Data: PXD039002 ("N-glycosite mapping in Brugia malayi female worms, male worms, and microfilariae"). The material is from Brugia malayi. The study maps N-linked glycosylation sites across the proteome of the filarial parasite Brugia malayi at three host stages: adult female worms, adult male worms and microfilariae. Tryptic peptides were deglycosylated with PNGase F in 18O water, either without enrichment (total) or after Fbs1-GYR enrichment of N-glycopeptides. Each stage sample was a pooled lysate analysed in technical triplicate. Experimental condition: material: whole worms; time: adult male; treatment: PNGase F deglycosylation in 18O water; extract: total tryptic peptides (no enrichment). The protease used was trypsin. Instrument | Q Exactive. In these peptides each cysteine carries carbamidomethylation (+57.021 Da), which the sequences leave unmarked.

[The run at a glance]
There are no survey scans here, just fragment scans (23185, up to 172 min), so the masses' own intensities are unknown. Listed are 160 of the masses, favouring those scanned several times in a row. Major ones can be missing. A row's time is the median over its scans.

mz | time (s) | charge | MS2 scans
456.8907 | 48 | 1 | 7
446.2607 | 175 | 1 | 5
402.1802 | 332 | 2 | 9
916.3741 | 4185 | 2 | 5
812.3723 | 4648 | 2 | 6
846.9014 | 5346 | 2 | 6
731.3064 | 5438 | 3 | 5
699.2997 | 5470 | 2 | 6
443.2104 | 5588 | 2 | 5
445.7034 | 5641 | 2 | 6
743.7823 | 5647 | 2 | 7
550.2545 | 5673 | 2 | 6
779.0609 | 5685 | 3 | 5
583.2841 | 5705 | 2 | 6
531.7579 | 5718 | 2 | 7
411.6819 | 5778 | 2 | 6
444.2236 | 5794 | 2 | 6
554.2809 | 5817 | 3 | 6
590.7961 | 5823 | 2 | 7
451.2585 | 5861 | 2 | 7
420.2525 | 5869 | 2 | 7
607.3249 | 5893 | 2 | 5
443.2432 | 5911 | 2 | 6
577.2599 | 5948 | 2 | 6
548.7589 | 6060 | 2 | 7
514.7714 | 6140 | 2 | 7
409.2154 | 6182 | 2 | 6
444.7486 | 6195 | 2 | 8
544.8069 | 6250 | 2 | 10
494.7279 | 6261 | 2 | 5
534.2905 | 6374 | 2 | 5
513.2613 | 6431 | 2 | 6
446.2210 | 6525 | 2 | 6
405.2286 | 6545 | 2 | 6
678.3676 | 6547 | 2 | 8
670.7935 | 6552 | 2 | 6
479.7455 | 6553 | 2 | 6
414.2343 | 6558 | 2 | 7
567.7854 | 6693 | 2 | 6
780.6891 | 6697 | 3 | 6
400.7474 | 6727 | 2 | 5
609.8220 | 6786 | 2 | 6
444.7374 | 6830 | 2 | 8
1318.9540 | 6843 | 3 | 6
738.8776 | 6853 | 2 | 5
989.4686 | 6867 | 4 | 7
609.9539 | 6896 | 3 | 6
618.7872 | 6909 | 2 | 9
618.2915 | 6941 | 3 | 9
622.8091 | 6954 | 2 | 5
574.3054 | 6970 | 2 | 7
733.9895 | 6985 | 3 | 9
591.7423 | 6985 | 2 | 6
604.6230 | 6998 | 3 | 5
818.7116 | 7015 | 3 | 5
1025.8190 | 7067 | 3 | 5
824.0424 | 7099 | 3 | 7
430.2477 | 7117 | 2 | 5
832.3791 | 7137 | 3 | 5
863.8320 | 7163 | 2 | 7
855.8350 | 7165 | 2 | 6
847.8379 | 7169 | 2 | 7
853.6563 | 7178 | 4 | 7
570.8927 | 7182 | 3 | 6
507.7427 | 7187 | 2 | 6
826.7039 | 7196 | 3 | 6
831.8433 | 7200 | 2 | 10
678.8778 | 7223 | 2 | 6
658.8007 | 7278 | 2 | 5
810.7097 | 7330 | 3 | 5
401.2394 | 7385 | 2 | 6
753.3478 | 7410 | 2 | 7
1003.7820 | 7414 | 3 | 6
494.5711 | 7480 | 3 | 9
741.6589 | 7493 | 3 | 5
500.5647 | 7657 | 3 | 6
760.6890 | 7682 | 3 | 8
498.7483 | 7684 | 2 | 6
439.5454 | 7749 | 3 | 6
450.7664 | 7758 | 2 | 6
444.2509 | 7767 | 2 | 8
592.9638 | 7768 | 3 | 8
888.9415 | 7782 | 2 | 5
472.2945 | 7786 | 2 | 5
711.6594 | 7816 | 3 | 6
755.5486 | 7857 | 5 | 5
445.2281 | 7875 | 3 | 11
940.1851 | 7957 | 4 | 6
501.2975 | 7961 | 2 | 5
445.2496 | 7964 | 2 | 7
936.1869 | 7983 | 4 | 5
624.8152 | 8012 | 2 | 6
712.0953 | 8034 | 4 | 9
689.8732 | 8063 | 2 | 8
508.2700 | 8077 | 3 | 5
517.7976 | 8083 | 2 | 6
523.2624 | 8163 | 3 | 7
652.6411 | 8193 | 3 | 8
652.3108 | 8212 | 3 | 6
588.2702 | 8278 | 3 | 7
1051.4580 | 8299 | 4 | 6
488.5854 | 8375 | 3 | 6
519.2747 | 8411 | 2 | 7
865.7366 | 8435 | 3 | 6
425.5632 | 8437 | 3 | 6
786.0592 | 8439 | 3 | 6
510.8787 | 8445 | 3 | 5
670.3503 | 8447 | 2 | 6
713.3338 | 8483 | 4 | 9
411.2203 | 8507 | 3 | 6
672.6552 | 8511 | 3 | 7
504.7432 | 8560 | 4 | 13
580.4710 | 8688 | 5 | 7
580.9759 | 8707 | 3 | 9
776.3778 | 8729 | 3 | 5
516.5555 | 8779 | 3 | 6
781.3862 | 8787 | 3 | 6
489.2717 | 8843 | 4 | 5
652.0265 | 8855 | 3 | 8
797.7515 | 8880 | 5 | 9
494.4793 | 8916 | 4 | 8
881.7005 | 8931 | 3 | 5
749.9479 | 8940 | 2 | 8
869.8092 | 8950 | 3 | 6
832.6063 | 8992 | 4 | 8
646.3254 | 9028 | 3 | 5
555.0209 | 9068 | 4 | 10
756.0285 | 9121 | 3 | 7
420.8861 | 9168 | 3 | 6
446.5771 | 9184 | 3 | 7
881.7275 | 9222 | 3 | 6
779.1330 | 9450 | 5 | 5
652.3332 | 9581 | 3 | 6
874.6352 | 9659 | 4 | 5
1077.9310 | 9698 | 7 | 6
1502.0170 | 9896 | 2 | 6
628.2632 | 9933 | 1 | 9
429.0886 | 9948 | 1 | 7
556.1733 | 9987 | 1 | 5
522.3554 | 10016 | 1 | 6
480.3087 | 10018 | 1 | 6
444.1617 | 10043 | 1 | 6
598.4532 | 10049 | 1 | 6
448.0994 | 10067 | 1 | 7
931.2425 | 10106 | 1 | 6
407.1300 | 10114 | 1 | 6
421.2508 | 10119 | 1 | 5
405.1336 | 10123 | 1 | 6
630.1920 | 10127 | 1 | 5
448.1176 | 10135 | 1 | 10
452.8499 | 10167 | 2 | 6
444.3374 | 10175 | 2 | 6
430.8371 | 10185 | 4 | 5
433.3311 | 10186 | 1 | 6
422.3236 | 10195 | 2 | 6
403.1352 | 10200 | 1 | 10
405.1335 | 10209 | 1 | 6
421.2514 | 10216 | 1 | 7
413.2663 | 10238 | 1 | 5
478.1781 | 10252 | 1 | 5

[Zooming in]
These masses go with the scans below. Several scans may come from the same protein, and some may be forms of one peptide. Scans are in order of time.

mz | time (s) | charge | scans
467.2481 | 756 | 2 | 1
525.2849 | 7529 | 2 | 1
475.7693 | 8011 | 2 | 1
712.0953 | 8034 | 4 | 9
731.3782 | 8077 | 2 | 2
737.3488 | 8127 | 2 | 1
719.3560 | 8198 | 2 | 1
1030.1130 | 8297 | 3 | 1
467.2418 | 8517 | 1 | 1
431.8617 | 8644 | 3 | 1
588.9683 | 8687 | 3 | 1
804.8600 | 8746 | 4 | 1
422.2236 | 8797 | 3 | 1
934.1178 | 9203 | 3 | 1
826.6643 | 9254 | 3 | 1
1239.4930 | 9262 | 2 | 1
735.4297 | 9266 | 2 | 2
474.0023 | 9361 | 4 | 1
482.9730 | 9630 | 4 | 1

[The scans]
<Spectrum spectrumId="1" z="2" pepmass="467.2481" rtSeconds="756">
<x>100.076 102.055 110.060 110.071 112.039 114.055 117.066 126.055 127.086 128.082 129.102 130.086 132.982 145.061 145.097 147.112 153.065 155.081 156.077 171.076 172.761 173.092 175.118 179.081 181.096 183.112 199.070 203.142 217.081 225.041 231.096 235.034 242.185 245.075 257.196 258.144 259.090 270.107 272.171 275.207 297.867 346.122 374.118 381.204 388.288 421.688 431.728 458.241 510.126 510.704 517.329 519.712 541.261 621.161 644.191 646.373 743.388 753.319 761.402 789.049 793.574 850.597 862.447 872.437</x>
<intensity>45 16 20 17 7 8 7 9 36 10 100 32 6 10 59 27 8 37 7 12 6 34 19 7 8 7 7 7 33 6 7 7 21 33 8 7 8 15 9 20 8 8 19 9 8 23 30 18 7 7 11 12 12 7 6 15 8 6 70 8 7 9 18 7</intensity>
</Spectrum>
Hits:
1. ATDEELKK: high, 99%
From: Profilin (Bm3826, A0A0I9N6P9)
Interpreted peaks:
E immonium 102.055
y1-H2O 129.102
y1-NH3 130.086
a2 145.097
y1 147.112
b2-H2O 155.081
b2 173.092
y2-H2O 257.196
b3-H2O 270.107
y2 275.207
int(TDE) 346.122
int(DEE) 374.118
y6^2 381.204
y3 388.288
y7^2 431.728
precursor-H2O^2 458.241
y4 517.329
y5 646.373
y6-H2O 743.388
y6 761.402
y7 862.447

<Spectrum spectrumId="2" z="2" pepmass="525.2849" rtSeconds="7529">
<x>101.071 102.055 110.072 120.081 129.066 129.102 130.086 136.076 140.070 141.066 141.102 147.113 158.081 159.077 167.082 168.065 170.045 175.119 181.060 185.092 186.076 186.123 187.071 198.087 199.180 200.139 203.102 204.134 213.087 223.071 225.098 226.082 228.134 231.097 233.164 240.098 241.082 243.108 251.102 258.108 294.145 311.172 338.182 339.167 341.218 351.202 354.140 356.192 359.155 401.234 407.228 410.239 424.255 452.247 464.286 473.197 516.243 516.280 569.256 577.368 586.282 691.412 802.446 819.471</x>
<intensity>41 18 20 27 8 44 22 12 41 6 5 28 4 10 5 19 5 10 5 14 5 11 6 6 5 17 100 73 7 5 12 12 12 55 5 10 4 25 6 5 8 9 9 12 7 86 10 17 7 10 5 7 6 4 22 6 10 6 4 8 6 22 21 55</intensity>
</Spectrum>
Hits:
1. TEQNLIFGK: high, 99%
From: Profilin (Bm3826, A0A0I9N6P9)
Interpreted peaks:
Q immonium 101.071
E immonium 102.055
F immonium 120.081
y1-H2O 129.102
y1-NH3 130.086
y1 147.113
y2-H2O 186.123
int(NL-CO) 200.139
a2 203.102
y2 204.134
b2-H2O 213.087
int(NL) 228.134
b2 231.097
int(EQ-H2O) 240.098
int(QN) 243.108
int(EQ) 258.108
int(NLI) 341.218
y3 351.202
int(QNL) 356.192
b3 359.155
y7^2 410.239
y4 464.286
b4 473.197
precursor-H2O^2 516.280
b5-NH3 569.256
y5 577.368
b5 586.282
y6 691.412
y7-NH3 802.446
y7 819.471

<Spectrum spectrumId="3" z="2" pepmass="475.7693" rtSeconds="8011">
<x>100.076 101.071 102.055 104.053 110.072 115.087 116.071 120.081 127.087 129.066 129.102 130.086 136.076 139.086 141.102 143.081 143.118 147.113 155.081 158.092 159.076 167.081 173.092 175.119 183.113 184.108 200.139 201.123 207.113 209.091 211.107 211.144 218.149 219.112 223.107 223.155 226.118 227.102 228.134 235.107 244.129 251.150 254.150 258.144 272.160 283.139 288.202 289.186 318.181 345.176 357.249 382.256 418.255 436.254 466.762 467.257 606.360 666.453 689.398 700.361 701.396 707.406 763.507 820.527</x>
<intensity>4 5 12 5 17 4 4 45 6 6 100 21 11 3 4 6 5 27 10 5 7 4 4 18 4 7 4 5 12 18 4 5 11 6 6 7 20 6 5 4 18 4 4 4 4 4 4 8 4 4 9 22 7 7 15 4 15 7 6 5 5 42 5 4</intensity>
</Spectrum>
Hits:
1. DKTGIFAAK: high, 99%
From: Profilin (Bm3826, A0A0I9N6P9)
Interpreted peaks:
int(AA-CO) 115.087
F immonium 120.081
y1-H2O 129.102
y1-NH3 130.086
int(AA) 143.081
y1 147.113
int(TG) 159.076
y2-H2O 200.139
y2-NH3 201.123
y2 218.149
int(FA) 219.112
b2-H2O 226.118
b2-NH3 227.102
b2 244.129
b5^2 258.144
y3-NH3 272.160
y3 289.186
int(GIF) 318.181
b3 345.176
y8^2 418.255
y4 436.254
precursor-H2O^2 466.762
precursor-NH3^2 467.257
y6 606.360
y7-H2O 689.398
y7 707.406

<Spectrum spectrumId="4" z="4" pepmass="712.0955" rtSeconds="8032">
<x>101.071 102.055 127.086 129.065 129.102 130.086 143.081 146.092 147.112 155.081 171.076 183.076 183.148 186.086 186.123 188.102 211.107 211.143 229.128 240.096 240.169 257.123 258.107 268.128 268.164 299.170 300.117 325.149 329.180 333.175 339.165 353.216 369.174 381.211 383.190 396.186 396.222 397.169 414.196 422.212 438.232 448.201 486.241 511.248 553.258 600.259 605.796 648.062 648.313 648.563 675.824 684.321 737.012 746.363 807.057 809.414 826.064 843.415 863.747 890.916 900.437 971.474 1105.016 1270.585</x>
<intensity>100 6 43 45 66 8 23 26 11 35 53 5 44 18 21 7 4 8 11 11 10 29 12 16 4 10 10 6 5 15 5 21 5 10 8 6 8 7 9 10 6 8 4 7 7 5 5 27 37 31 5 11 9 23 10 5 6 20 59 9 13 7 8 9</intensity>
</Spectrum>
Hits: no reliable match

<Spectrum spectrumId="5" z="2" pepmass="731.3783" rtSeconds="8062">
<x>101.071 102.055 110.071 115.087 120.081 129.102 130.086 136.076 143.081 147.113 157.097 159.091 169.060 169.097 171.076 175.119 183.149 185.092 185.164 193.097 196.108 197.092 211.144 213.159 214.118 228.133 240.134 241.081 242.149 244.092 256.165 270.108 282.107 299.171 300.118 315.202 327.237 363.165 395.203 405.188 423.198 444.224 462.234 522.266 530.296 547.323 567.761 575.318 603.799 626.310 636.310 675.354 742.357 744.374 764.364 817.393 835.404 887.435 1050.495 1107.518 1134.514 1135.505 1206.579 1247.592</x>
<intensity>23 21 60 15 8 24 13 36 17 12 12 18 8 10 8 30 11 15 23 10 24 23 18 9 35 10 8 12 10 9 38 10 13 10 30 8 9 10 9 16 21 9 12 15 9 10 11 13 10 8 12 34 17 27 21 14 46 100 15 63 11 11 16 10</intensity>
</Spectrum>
Hits:
1. AAIVGYPDGSVWAR: high, 99%
From: Profilin (Bm3826, A0A0I9N6P9)
Interpreted peaks:
a2 115.087
Y immonium 136.076
b2 143.081
W immonium 159.091
y1 175.119
b3 256.165
int(PDG) 270.108
y8^2 444.224
a6 547.323
b6 575.318
y11^2 603.799
y6 675.354
y8 887.435
y9 1050.495
y10 1107.518
y11 1206.579

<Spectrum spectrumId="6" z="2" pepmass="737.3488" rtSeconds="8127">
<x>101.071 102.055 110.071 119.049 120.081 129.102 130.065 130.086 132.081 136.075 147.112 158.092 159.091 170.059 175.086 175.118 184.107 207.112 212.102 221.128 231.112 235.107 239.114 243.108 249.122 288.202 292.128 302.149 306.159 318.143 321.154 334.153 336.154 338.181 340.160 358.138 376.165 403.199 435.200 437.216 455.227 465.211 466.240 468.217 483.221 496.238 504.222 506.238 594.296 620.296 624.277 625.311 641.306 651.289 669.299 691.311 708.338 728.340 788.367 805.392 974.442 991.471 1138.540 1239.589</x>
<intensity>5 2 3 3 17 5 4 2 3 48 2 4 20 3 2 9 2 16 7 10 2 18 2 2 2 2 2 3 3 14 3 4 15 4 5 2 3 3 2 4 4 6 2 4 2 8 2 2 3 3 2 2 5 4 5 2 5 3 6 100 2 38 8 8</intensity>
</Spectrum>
Hits:
1. YATFWPNQQYR: high, 99%
From: Bm220 (Bm220, A0A0K0J4W9)
Interpreted peaks:
Q immonium 101.071
F immonium 120.081
Y immonium 136.075
y1-NH3 158.092
W immonium 159.091
y1 175.118
int(PN-CO) 184.107
a2 207.112
int(PN) 212.102
int(TF-CO) 221.128
int(TF-H2O) 231.112
b2 235.107
int(NQ) 243.108
int(TF) 249.122
int(QY) 292.128
int(FW-CO) 306.159
b3-H2O 318.143
y2-NH3 321.154
int(FW) 334.153
b3 336.154
y2 338.181
int(PNQ) 340.160
y6^2 403.199
int(TFW) 435.200
a4 455.227
b4-H2O 465.211
y3 466.240
int(PNQQ) 468.217
b4 483.221
y7^2 496.238
int(ATFW) 506.238
y4 594.296
y9^2 620.296
a5 641.306
b5-H2O 651.289
b5 669.299
y5-NH3 691.311
y5 708.338
precursor-H2O^2 728.340
y6-NH3 788.367
y6 805.392
y7-NH3 974.442
y7 991.471
y8 1138.540
y9 1239.589

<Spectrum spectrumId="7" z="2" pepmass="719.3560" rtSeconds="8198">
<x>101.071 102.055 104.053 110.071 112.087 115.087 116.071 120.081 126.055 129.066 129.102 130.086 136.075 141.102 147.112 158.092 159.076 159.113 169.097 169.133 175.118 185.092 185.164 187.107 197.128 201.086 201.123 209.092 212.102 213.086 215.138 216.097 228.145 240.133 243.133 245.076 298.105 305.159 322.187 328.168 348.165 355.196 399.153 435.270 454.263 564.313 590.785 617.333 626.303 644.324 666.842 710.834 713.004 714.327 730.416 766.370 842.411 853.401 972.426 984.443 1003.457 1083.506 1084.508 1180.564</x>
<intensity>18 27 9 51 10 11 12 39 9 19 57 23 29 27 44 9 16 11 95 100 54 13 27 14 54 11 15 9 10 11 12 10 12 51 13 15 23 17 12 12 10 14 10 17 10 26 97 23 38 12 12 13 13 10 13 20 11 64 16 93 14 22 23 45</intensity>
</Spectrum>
Hits:
1. VSAPVMSSDELFR: high, 99%
From: Secretory carrier-associated membrane protein (Bma-scm-1, A0A0I9N795)
Interpreted peaks:
E immonium 102.055
M immonium 104.053
R-NH3 immonium 112.087
F immonium 120.081
y1-NH3 158.092
int(SA) 159.076
a2 159.113
b2-H2O 169.097
int(PV-CO) 169.133
y1 175.118
b2 187.107
int(PV) 197.128
int(EL-CO) 215.138
b3-H2O 240.133
int(EL) 243.133
int(DE) 245.076
y2-NH3 305.159
y2 322.187
int(PVM) 328.168
b4 355.196
y3 435.270
b5 454.263
y4 564.313
y10^2 590.785
y11^2 626.303
precursor-NH3^2 710.834
y6 766.370
y7 853.401
y8 984.443
y9 1083.506
y9 isotope 1084.508
y10 1180.564

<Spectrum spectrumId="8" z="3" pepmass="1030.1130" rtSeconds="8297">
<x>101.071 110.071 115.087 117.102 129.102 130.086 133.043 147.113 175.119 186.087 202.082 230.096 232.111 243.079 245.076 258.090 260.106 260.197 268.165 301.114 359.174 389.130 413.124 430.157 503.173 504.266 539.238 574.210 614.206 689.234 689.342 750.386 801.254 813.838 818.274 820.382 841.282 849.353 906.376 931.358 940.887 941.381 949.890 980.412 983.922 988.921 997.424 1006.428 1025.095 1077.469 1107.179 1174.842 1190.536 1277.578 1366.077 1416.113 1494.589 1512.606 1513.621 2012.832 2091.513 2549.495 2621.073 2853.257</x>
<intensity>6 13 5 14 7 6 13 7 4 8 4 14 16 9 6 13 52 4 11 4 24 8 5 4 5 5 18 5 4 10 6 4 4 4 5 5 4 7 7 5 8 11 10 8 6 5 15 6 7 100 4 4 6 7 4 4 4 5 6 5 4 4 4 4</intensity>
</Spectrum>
Hits:
1. VCVLGDQQHCDEANANSIPCMNADELK: high, 99%
From: Ribosomal protein (bma-rpl-1, A0A0J9Y0D6)
Interpreted peaks:
Q immonium 101.071
H immonium 110.071
y1-H2O 129.102
y1-NH3 130.086
C(cam) immonium 133.043
y1 147.113
int(AN) 186.087
int(NS) 202.082
int(PC-CO) 230.096
a2 232.111
int(DE) 245.076
int(PC) 258.090
b2 260.106
y2 260.197
int(GDQ) 301.114
b3 359.174
int(PCM) 389.130
int(HCD) 413.124
int(DEAN) 430.157
int(PCMN) 503.173
y4 504.266
y9^2 539.238
int(PCMNA) 574.210
int(PCMNAD) 689.234
y6 689.342
b14^2 813.838
y7 820.382
b15^2 849.353
b16^2 906.376
b17-H2O^2 940.887
b17-NH3^2 941.381
b17^2 949.890
y8 980.412
b18-H2O^2 997.424
b18^2 1006.428
y9 1077.469
y11 1277.578
b13-H2O 1494.589
b13 1512.606
b13 isotope 1513.621

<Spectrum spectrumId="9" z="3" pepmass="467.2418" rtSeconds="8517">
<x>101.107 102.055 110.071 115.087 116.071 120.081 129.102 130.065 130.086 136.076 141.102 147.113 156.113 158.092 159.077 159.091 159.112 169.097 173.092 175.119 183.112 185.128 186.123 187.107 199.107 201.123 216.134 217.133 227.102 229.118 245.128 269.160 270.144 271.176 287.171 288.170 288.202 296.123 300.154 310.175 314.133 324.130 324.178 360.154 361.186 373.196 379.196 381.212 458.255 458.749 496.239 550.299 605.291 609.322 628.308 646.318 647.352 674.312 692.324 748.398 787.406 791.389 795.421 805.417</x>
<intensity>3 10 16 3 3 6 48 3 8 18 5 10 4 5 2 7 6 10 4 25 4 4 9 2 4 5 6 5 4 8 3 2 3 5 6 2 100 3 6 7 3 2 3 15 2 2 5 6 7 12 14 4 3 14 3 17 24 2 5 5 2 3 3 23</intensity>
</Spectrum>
Hits:
1. SKYPESVLDAYK: high, 99%
From: BTB domain-containing protein (Bm8001, A0A4E9FXX0)
Interpreted peaks:
K immonium 101.107
E immonium 102.055
y1-H2O 129.102
y1-NH3 130.086
Y immonium 136.076
y1 147.113
b2-NH3 199.107
b2 216.134
y2 310.175
b3-H2O 361.186
b3 379.196
y3 381.212
y4 496.239
b5 605.291
y5 609.322
b6-H2O 674.312
b6 692.324
b7 791.389
y7 795.421
Looks chimeric with: KGTPFDIR, charge 2, m/z 467.26; its peaks: y1 175.119, b2 186.123, b3 287.171, y2 288.202, y4 550.299, b6 646.318, y5 647.352, y6 748.398, y7 805.417

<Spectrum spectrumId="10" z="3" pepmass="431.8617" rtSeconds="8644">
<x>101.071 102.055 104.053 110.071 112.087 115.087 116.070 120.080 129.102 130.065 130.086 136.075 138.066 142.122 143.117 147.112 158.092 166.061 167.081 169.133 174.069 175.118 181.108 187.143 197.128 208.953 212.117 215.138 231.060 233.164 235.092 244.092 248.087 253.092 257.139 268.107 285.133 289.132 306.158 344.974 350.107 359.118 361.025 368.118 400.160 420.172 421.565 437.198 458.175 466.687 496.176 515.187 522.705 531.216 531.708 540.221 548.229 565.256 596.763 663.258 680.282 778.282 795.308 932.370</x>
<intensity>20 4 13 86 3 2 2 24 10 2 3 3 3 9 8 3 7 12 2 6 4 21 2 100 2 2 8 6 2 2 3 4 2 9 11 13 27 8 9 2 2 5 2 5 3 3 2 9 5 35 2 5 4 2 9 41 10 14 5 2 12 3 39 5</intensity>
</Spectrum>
Hits:
1. TIFHDDQMMR: high, 99%
From: BTB domain-containing protein (Bm8001, A0A4E9FXX0)
Interpreted peaks:
Q immonium 101.071
M immonium 104.053
H immonium 110.071
R-NH3 immonium 112.087
F immonium 120.080
y1-NH3 158.092
y1 175.118
a2 187.143
b2-H2O 197.128
b2 215.138
int(DD) 231.060
int(DQ) 244.092
int(HD) 253.092
int(FH-CO) 257.139
int(FH) 285.133
y2-NH3 289.132
y2 306.158
int(DDQ) 359.118
int(HDD) 368.118
int(FHD) 400.160
y3-NH3 420.172
y3 437.198
y7-NH3^2 458.175
y7^2 466.687
int(HDDQ) 496.176
int(FHDD) 515.187
y8-H2O^2 531.216
y8-NH3^2 531.708
y8^2 540.221
y4-NH3 548.229
y4 565.256
y9^2 596.763
y5-NH3 663.258
y5 680.282
y6-NH3 778.282
y6 795.308
y7 932.370

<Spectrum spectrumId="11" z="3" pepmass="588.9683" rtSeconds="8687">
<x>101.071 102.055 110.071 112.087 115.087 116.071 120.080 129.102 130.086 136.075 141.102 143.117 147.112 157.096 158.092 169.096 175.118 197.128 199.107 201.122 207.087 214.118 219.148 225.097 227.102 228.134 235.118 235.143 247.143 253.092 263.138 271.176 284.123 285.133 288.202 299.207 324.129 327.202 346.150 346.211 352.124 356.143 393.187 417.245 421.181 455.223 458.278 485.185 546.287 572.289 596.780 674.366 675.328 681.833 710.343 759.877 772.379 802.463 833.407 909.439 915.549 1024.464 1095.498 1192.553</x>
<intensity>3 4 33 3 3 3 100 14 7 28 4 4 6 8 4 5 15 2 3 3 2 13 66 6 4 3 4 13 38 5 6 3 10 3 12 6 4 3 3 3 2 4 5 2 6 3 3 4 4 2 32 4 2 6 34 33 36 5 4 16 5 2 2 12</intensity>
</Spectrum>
Hits:
1. VFVGGLPADHPEEELR: high, 99%
From: BMA-SQD-1 (bma-sqd-1, A0A0K0JQX1)
Interpreted peaks:
E immonium 102.055
H immonium 110.071
R-NH3 immonium 112.087
F immonium 120.080
int(VG-CO) 129.102
int(PA-CO) 141.102
int(VG) 157.096
y1-NH3 158.092
int(PA) 169.096
y1 175.118
int(PE-CO) 199.107
int(VGG) 214.118
a2 219.148
int(DH-CO) 225.097
int(PE) 227.102
int(GGL) 228.134
int(HP) 235.118
b2 247.143
int(DH) 253.092
y2-NH3 271.176
int(PAD) 284.123
y2 288.202
int(ADH) 324.129
int(VGGL) 327.202
b3 346.211
int(PEE) 356.143
y3 417.245
int(PADH) 421.181
y7^2 455.223
int(PEEE) 485.185
y4 546.287
y10^2 596.780
y5 675.328
y12^2 681.833
y13^2 710.343
y14^2 759.877
y6 772.379
y15^2 833.407
y7 909.439
y8 1024.464
y9 1095.498
y10 1192.553

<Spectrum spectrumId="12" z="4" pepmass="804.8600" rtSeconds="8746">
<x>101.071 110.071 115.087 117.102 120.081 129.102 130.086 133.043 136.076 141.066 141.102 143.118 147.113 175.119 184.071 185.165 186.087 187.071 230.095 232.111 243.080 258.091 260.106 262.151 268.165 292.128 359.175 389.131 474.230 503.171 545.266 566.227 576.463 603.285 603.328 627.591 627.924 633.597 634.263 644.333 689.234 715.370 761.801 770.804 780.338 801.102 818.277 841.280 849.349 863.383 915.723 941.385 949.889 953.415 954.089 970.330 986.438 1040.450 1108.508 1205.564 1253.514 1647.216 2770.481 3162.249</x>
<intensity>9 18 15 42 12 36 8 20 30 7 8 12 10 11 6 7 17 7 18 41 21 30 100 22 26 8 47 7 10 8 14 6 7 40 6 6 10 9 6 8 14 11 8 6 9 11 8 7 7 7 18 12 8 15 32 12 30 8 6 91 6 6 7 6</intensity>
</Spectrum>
Compared with scan 8, the neutral mass is about 128.09 Da heavier. Shared peaks include scan 8's b2, b3, b15^2, b17^2 and y1. Moved by the same mass, divided by the ion's charge: scan 8's y8 to 1108.508 (y9 here), y9 to 1205.564 (y10 here), y9^2 to 603.285 (y10^2 here).
Hits:
1. VCVLGDQQHCDEANANSIPCMNADELKK: fairly high, 90%
From: Ribosomal protein (bma-rpl-1, A0A0J9Y0D6)
Interpreted peaks:
Q immonium 101.071
H immonium 110.071
y1-H2O 129.102
y1-NH3 130.086
C(cam) immonium 133.043
y1 147.113
int(AN) 186.087
int(AD) 187.071
int(PC-CO) 230.095
a2 232.111
int(PC) 258.091
b2 260.106
b3 359.175
int(PCM) 389.131
int(PCMN) 503.171
y10^2 603.285
int(PCMNAD) 689.234
b15^2 849.349
y24^3 915.723
b17-NH3^2 941.385
b17^2 949.889
y25^3 953.415
y26^3 986.438
y9 1108.508
y10 1205.564

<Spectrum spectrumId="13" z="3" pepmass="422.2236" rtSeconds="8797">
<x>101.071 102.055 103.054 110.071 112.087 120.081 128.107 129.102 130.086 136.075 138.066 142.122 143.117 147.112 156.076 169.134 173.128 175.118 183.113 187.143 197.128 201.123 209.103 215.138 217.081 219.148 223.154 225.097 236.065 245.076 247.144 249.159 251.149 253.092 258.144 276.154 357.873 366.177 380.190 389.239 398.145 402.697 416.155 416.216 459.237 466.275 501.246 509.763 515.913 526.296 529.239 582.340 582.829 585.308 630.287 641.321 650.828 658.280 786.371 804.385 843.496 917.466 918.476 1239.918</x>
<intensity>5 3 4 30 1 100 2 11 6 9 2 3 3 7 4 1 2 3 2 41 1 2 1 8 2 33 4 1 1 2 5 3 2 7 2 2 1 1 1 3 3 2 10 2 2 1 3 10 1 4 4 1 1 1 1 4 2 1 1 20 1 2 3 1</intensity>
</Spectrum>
Hits:
1. FVTLYDHIEK: high, 99%
From: Profilin (Bm3826, A0A0I9N6P9)
Interpreted peaks:
E immonium 102.055
H immonium 110.071
F immonium 120.081
y1-H2O 129.102
y1-NH3 130.086
Y immonium 136.075
y1 147.112
int(VT-CO) 173.128
int(VT-H2O) 183.113
int(TL-CO) 187.143
int(TL-H2O) 197.128
int(VT) 201.123
int(TL) 215.138
a2 219.148
int(HI-CO) 223.154
int(DH-CO) 225.097
b2 247.144
int(HI) 251.149
int(DH) 253.092
y2-H2O 258.144
y2 276.154
int(DHI) 366.177
int(HIE) 380.190
y3 389.239
y6^2 402.697
int(YDH) 416.155
precursor-H2O^3 416.216
y7^2 459.237
y8-NH3^2 501.246
y8^2 509.763
y4 526.296
int(LYDH) 529.239
y5 641.321
y6-H2O 786.371
y6 804.385
y7 917.466

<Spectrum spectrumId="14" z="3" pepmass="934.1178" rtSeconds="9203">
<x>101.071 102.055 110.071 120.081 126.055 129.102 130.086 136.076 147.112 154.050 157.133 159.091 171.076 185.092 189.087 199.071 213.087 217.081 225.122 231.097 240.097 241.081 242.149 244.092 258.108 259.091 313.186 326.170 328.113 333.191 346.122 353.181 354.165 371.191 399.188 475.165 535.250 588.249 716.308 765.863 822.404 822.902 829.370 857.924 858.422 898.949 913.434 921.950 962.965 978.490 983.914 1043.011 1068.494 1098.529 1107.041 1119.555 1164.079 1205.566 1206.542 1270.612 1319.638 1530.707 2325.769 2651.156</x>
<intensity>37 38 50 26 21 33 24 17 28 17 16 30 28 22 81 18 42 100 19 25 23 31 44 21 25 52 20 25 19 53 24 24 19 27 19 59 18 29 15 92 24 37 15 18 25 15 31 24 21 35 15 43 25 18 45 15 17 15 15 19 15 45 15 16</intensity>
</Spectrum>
Hits:
1. SEEEIQEIQALPDIHSYSPVSDWK: high, 99%
From: Bm10259, isoform a (Bm10259, A0A0I9N5Z9)
Interpreted peaks:
Q immonium 101.071
E immonium 102.055
H immonium 110.071
y1-H2O 129.102
y1-NH3 130.086
Y immonium 136.076
y1 147.112
W immonium 159.091
int(SP) 185.092
a2 189.087
b2-H2O 199.071
int(PD) 213.087
b2 217.081
int(EE-CO) 231.097
int(QE-H2O) 240.097
int(EE-H2O) 241.081
int(IQ) 242.149
int(QE) 258.108
int(EE) 259.091
int(IQA) 313.186
int(LPD) 326.170
b3-H2O 328.113
y2 333.191
b3 346.122
int(EIQ-H2O) 353.181
int(EIQ) 371.191
int(PVSD) 399.188
b4 475.165
y4 535.250
b5 588.249
b6 716.308
y13^2 765.863
y14^2 822.404
y14^2 isotope 822.902
y15^2 857.924
y15^2 isotope 858.422
y16-NH3^2 913.434
y16^2 921.950
y17^2 978.490
y18^2 1043.011
y9 1068.494
y19-NH3^2 1098.529
y19^2 1107.041
y10 1205.566
b11 1270.612
y13 1530.707

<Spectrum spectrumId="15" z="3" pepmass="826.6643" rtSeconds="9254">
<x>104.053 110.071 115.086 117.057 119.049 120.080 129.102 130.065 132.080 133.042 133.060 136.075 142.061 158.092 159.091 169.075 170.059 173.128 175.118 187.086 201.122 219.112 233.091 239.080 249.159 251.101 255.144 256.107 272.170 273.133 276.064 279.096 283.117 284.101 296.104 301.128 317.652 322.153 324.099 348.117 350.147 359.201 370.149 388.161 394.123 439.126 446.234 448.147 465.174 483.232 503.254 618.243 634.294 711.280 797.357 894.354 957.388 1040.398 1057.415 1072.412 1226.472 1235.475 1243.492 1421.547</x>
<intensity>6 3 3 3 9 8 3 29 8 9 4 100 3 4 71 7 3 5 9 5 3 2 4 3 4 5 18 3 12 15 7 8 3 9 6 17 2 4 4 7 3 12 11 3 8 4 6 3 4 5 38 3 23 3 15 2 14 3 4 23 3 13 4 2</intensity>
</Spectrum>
Hits:
1. NWSLYDDYWYDCYMGSSPR: high, 98%
From: Bm220 (Bm220, A0A0K0J4W9)
Interpreted peaks:
M immonium 104.053
C(cam) immonium 133.042
Y immonium 136.075
y1-NH3 158.092
W immonium 159.091
int(SL-CO) 173.128
y1 175.118
int(SL) 201.122
int(YD-CO) 251.101
y2-NH3 255.144
y2 272.170
a2 273.133
int(DC) 276.064
int(YD) 279.096
b2-H2O 283.117
b2-NH3 284.101
int(CY-CO) 296.104
b2 301.128
y6^2 317.652
int(YW-CO) 322.153
int(CY) 324.099
int(YW) 350.147
y3 359.201
b3-H2O 370.149
b3 388.161
int(YDD) 394.123
int(YDC) 439.126
y4 446.234
int(DYW) 465.174
b4-H2O 483.232
y5 503.254
y10^2 618.243
y6 634.294
y11^2 711.280
y7 797.357
b7 894.354
y8 957.388
b8-NH3 1040.398
b8 1057.415
y9 1072.412
b9-NH3 1226.472
y10 1235.475
b9 1243.492
y11 1421.547

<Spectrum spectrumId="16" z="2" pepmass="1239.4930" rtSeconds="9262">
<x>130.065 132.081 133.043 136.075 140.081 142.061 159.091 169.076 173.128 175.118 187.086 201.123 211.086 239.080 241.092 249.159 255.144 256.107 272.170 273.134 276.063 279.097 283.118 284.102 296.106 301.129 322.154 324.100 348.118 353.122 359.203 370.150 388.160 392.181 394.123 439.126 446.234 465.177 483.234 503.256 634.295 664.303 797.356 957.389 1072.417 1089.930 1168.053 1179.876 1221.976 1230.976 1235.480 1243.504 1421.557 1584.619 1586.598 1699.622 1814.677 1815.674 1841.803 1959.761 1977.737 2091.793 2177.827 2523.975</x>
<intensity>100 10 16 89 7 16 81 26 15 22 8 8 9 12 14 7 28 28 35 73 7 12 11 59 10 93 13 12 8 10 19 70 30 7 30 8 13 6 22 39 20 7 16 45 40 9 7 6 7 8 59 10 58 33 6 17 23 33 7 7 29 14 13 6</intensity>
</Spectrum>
The same neutral mass as scan 15, at another charge and at about the same time. Recurring here: scan 15's y4, y5, y6, y7, y8, y9, y10 and y11.
Hits:
1. NWSLYDDYWYDCYMGSSPR: high, 99%
From: Bm220 (Bm220, A0A0K0J4W9)
Interpreted peaks:
C(cam) immonium 133.043
Y immonium 136.075
W immonium 159.091
int(SL-CO) 173.128
y1 175.118
int(SL) 201.123
y2-NH3 255.144
y2 272.170
a2 273.134
int(DC) 276.063
int(YD) 279.097
b2-H2O 283.118
b2-NH3 284.102
int(CY-CO) 296.106
b2 301.129
int(CY) 324.100
y3 359.203
b3-H2O 370.150
b3 388.160
int(LYD) 392.181
int(YDD) 394.123
int(YDC) 439.126
y4 446.234
int(DYW) 465.177
b4-H2O 483.234
y5 503.256
y6 634.295
b5 664.303
y7 797.356
y8 957.389
y9 1072.417
precursor-NH3^2 1230.976
y10 1235.480
b9 1243.504
y11 1421.557
y12 1584.619
y14 1814.677
y14 isotope 1815.674
y15 1977.737

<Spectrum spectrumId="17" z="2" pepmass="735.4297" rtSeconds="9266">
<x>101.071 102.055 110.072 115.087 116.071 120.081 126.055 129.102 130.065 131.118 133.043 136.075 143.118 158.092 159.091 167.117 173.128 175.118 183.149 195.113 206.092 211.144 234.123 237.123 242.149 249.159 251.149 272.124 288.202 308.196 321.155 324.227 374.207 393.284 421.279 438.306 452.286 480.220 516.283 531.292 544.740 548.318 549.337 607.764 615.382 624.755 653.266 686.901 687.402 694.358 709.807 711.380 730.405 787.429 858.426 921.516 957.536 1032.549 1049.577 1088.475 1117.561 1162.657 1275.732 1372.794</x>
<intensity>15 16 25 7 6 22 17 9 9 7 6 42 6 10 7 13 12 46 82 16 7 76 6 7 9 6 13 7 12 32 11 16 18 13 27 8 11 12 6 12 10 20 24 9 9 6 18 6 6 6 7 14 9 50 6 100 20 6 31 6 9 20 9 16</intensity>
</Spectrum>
Hits:
1. PPLLQPIYPLYR: high, 99%
From: Bm220 (Bm220, A0A0K0J4W9)
Interpreted peaks:
Q immonium 101.071
Y immonium 136.075
y1-NH3 158.092
a2 167.117
y1 175.118
int(PL-CO) 183.149
b2 195.113
int(PL) 211.144
int(LQ) 242.149
b3 308.196
y2-NH3 321.155
int(PLL) 324.227
int(PIY) 374.207
a4 393.284
b4 421.279
int(PLLQ) 452.286
y4-NH3 531.292
y4 548.318
b5 549.337
y11^2 686.901
y11^2 isotope 687.402
y5-NH3 694.358
y5 711.380
y7 921.516
y8-NH3 1032.549
y8 1049.577
y9 1162.657
y10 1275.732
y11 1372.794

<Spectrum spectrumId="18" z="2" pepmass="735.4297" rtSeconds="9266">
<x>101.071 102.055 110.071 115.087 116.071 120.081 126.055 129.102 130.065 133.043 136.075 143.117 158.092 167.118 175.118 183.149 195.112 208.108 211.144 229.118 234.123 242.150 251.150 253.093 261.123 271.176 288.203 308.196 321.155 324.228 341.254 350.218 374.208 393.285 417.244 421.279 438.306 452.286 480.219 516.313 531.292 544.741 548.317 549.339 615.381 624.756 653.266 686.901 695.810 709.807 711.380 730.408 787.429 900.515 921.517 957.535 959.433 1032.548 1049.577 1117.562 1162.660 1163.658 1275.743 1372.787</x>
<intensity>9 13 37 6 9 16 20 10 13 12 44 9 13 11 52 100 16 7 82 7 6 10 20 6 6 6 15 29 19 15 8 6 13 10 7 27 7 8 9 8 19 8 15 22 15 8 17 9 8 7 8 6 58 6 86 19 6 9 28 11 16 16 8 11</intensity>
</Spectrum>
Same precursor as scan 17 and at about the same time. The peaks in common include that scan's y4, y5, y7, y8, y9, y10, y11 and y11^2.
Hits:
1. PPLLQPIYPLYR: high, 99%
From: Bm220 (Bm220, A0A0K0J4W9)
Interpreted peaks:
Q immonium 101.071
Y immonium 136.075
y1-NH3 158.092
a2 167.118
y1 175.118
b2 195.112
b3 308.196
y2-NH3 321.155
int(PLL) 324.228
int(PIY) 374.208
a4 393.285
b4 421.279
int(PLLQ) 452.286
y4-NH3 531.292
y4 548.317
b5 549.339
y11^2 686.901
y5 711.380
y7 921.517
y8-NH3 1032.548
y8 1049.577
y9 1162.660
y9 isotope 1163.658
y10 1275.743
y11 1372.787

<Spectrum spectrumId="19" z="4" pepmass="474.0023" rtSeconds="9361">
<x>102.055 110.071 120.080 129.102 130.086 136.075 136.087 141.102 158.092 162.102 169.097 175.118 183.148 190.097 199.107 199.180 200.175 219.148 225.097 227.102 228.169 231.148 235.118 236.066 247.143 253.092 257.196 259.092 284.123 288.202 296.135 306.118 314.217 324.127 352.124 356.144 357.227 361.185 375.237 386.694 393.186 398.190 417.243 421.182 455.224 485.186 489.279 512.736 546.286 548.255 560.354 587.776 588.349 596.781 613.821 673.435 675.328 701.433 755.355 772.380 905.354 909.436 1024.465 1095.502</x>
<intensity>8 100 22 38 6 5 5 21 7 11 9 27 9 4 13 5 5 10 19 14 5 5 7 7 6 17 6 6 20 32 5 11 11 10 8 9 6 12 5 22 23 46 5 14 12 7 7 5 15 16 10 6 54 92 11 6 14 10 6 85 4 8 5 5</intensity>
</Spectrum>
Compared with scan 11, the neutral mass is about 128.10 Da heavier. The peaks in common include scan 11's y4, y5, y6, y7, y7^2, y8, y9 and y10^2. Moved by the same mass: that scan's b2 to 375.237 (b3 here).
Hits:
1. KVFVGGLPADHPEEELR: high, 99%
From: BMA-SQD-1 (bma-sqd-1, A0A0K0JQX1)
Interpreted peaks:
E immonium 102.055
H immonium 110.071
F immonium 120.080
int(PA-CO) 141.102
y1-NH3 158.092
int(PA) 169.097
y1 175.118
int(PE-CO) 199.107
a2 200.175
int(VF-CO) 219.148
int(DH-CO) 225.097
int(PE) 227.102
b2 228.169
int(HP) 235.118
int(VF) 247.143
int(DH) 253.092
int(EE) 259.092
int(PAD) 284.123
y2 288.202
int(ADH) 324.127
int(PEE) 356.144
b3-H2O 357.227
int(FVGG) 361.185
b3 375.237
y6^2 386.694
y10^3 398.190
y3 417.243
int(PADH) 421.182
y7^2 455.224
int(PEEE) 485.186
y8^2 512.736
y4 546.286
y9^2 548.255
a6 560.354
y10-H2O^2 587.776
b6 588.349
y10^2 596.781
a7 673.435
y5 675.328
b7 701.433
y6-NH3 755.355
y6 772.380
y7 909.436
y8 1024.465
y9 1095.502

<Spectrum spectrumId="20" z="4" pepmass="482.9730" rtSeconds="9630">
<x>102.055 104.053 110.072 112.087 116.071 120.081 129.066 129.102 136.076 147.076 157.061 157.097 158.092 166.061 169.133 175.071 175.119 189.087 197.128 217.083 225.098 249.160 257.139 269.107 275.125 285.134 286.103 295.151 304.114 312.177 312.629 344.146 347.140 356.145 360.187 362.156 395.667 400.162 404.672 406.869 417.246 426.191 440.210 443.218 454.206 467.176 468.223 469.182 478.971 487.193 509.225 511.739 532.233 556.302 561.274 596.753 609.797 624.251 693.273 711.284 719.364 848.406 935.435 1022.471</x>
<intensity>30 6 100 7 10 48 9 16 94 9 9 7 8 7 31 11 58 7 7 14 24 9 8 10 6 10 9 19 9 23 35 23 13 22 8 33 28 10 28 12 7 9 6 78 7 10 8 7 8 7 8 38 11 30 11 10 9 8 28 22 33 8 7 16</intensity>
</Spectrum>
Hits:
1. SHHFDSPVSSEYIMHR: high, 99%
From: Bm10259, isoform a (Bm10259, A0A0I9N5Z9)
Interpreted peaks:
E immonium 102.055
M immonium 104.053
H immonium 110.072
R-NH3 immonium 112.087
F immonium 120.081
Y immonium 136.076
int(SS-CO) 147.076
int(SS-H2O) 157.061
y1-NH3 158.092
int(PV-CO) 169.133
int(SS) 175.071
y1 175.119
int(SE-CO) 189.087
int(PV) 197.128
int(SE) 217.083
b2 225.098
int(HF-CO) 257.139
int(MH) 269.107
int(HH) 275.125
int(HF) 285.134
int(SSE-H2O) 286.103
y2-NH3 295.151
int(SSE) 304.114
y2 312.177
b5^2 312.629
b3-H2O 344.146
b6-H2O^2 347.140
b6^2 356.145
y5^2 360.187
b3 362.156
b7-H2O^2 395.667
int(HFD) 400.162
b7^2 404.672
y10^3 406.869
y3-NH3 426.191
y3 443.218
b8^2 454.206
int(SSEY) 467.176
y7^2 468.223
int(HFDS) 487.193
b4 509.225
y8^2 511.739
b10-H2O^2 532.233
y4 556.302
y9^2 561.274
b11-H2O^2 596.753
y10^2 609.797
b5 624.251
b6-H2O 693.273
b6 711.284
y5 719.364
y6 848.406
y7 935.435
y8 1022.471

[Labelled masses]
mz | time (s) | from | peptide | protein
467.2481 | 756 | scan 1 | ATDEELKK | Profilin (A0A0I9N6P9)
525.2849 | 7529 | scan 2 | TEQNLIFGK | Profilin (A0A0I9N6P9)
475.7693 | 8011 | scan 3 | DKTGIFAAK | Profilin (A0A0I9N6P9)
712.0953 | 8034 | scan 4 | unlabelled | -
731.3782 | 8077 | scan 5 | AAIVGYPDGSVWAR | Profilin (A0A0I9N6P9)
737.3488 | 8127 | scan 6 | YATFWPNQQYR | Bm220
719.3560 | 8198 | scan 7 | VSAPVMSSDELFR | Bma-scm-1
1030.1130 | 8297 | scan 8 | VCVLGDQQHCDEANANSIPCMNADELK | bma-rpl-1
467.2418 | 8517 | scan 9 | SKYPESVLDAYK | BTB domain-containing protein (A0A4E9FXX0)
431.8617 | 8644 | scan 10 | TIFHDDQMMR | BTB domain-containing protein (A0A4E9FXX0)
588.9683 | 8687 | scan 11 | VFVGGLPADHPEEELR | bma-sqd-1
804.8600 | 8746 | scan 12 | VCVLGDQQHCDEANANSIPCMNADELKK | bma-rpl-1
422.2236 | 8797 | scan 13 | FVTLYDHIEK | Profilin (A0A0I9N6P9)
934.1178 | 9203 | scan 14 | SEEEIQEIQALPDIHSYSPVSDWK | Bm10259, isoform a (A0A0I9N5Z9)
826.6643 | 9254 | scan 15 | NWSLYDDYWYDCYMGSSPR | Bm220
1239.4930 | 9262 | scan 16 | NWSLYDDYWYDCYMGSSPR | Bm220
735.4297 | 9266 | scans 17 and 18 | PPLLQPIYPLYR | Bm220
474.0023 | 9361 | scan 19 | KVFVGGLPADHPEEELR | bma-sqd-1
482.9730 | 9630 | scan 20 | SHHFDSPVSSEYIMHR | Bm10259, isoform a (A0A0I9N5Z9)

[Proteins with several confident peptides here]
- Scans 1, 2, 3, 5 and 13: 5 peptides of Profilin (Bm3826, A0A0I9N6P9). These scans cover residues 28-41, 50-67, 85-93 and 95-103 of its 137 residues.
- Scans 6, 15, 16, 17 and 18: 3 peptides of Bm220 (Bm220, A0A0K0J4W9). These scans cover residues 2-13 and 26-55 of its 132 residues.
- Scans 8 and 12: 2 peptides of Ribosomal protein (bma-rpl-1, A0A0J9Y0D6). These scans cover residues 64-91 of its 216 residues.
- Scans 9 and 10: 2 peptides of BTB domain-containing protein (Bm8001, A0A4E9FXX0). These scans cover residues 158-179 of its 324 residues.
- Scans 11 and 19: 2 peptides of BMA-SQD-1 (bma-sqd-1, A0A0K0JQX1). These scans cover residues 120-136 of its 300 residues.
- Scans 14 and 20: 2 peptides of Bm10259, isoform a (Bm10259, A0A0I9N5Z9). These scans cover residues 728-751 and 779-794 of its 795 residues.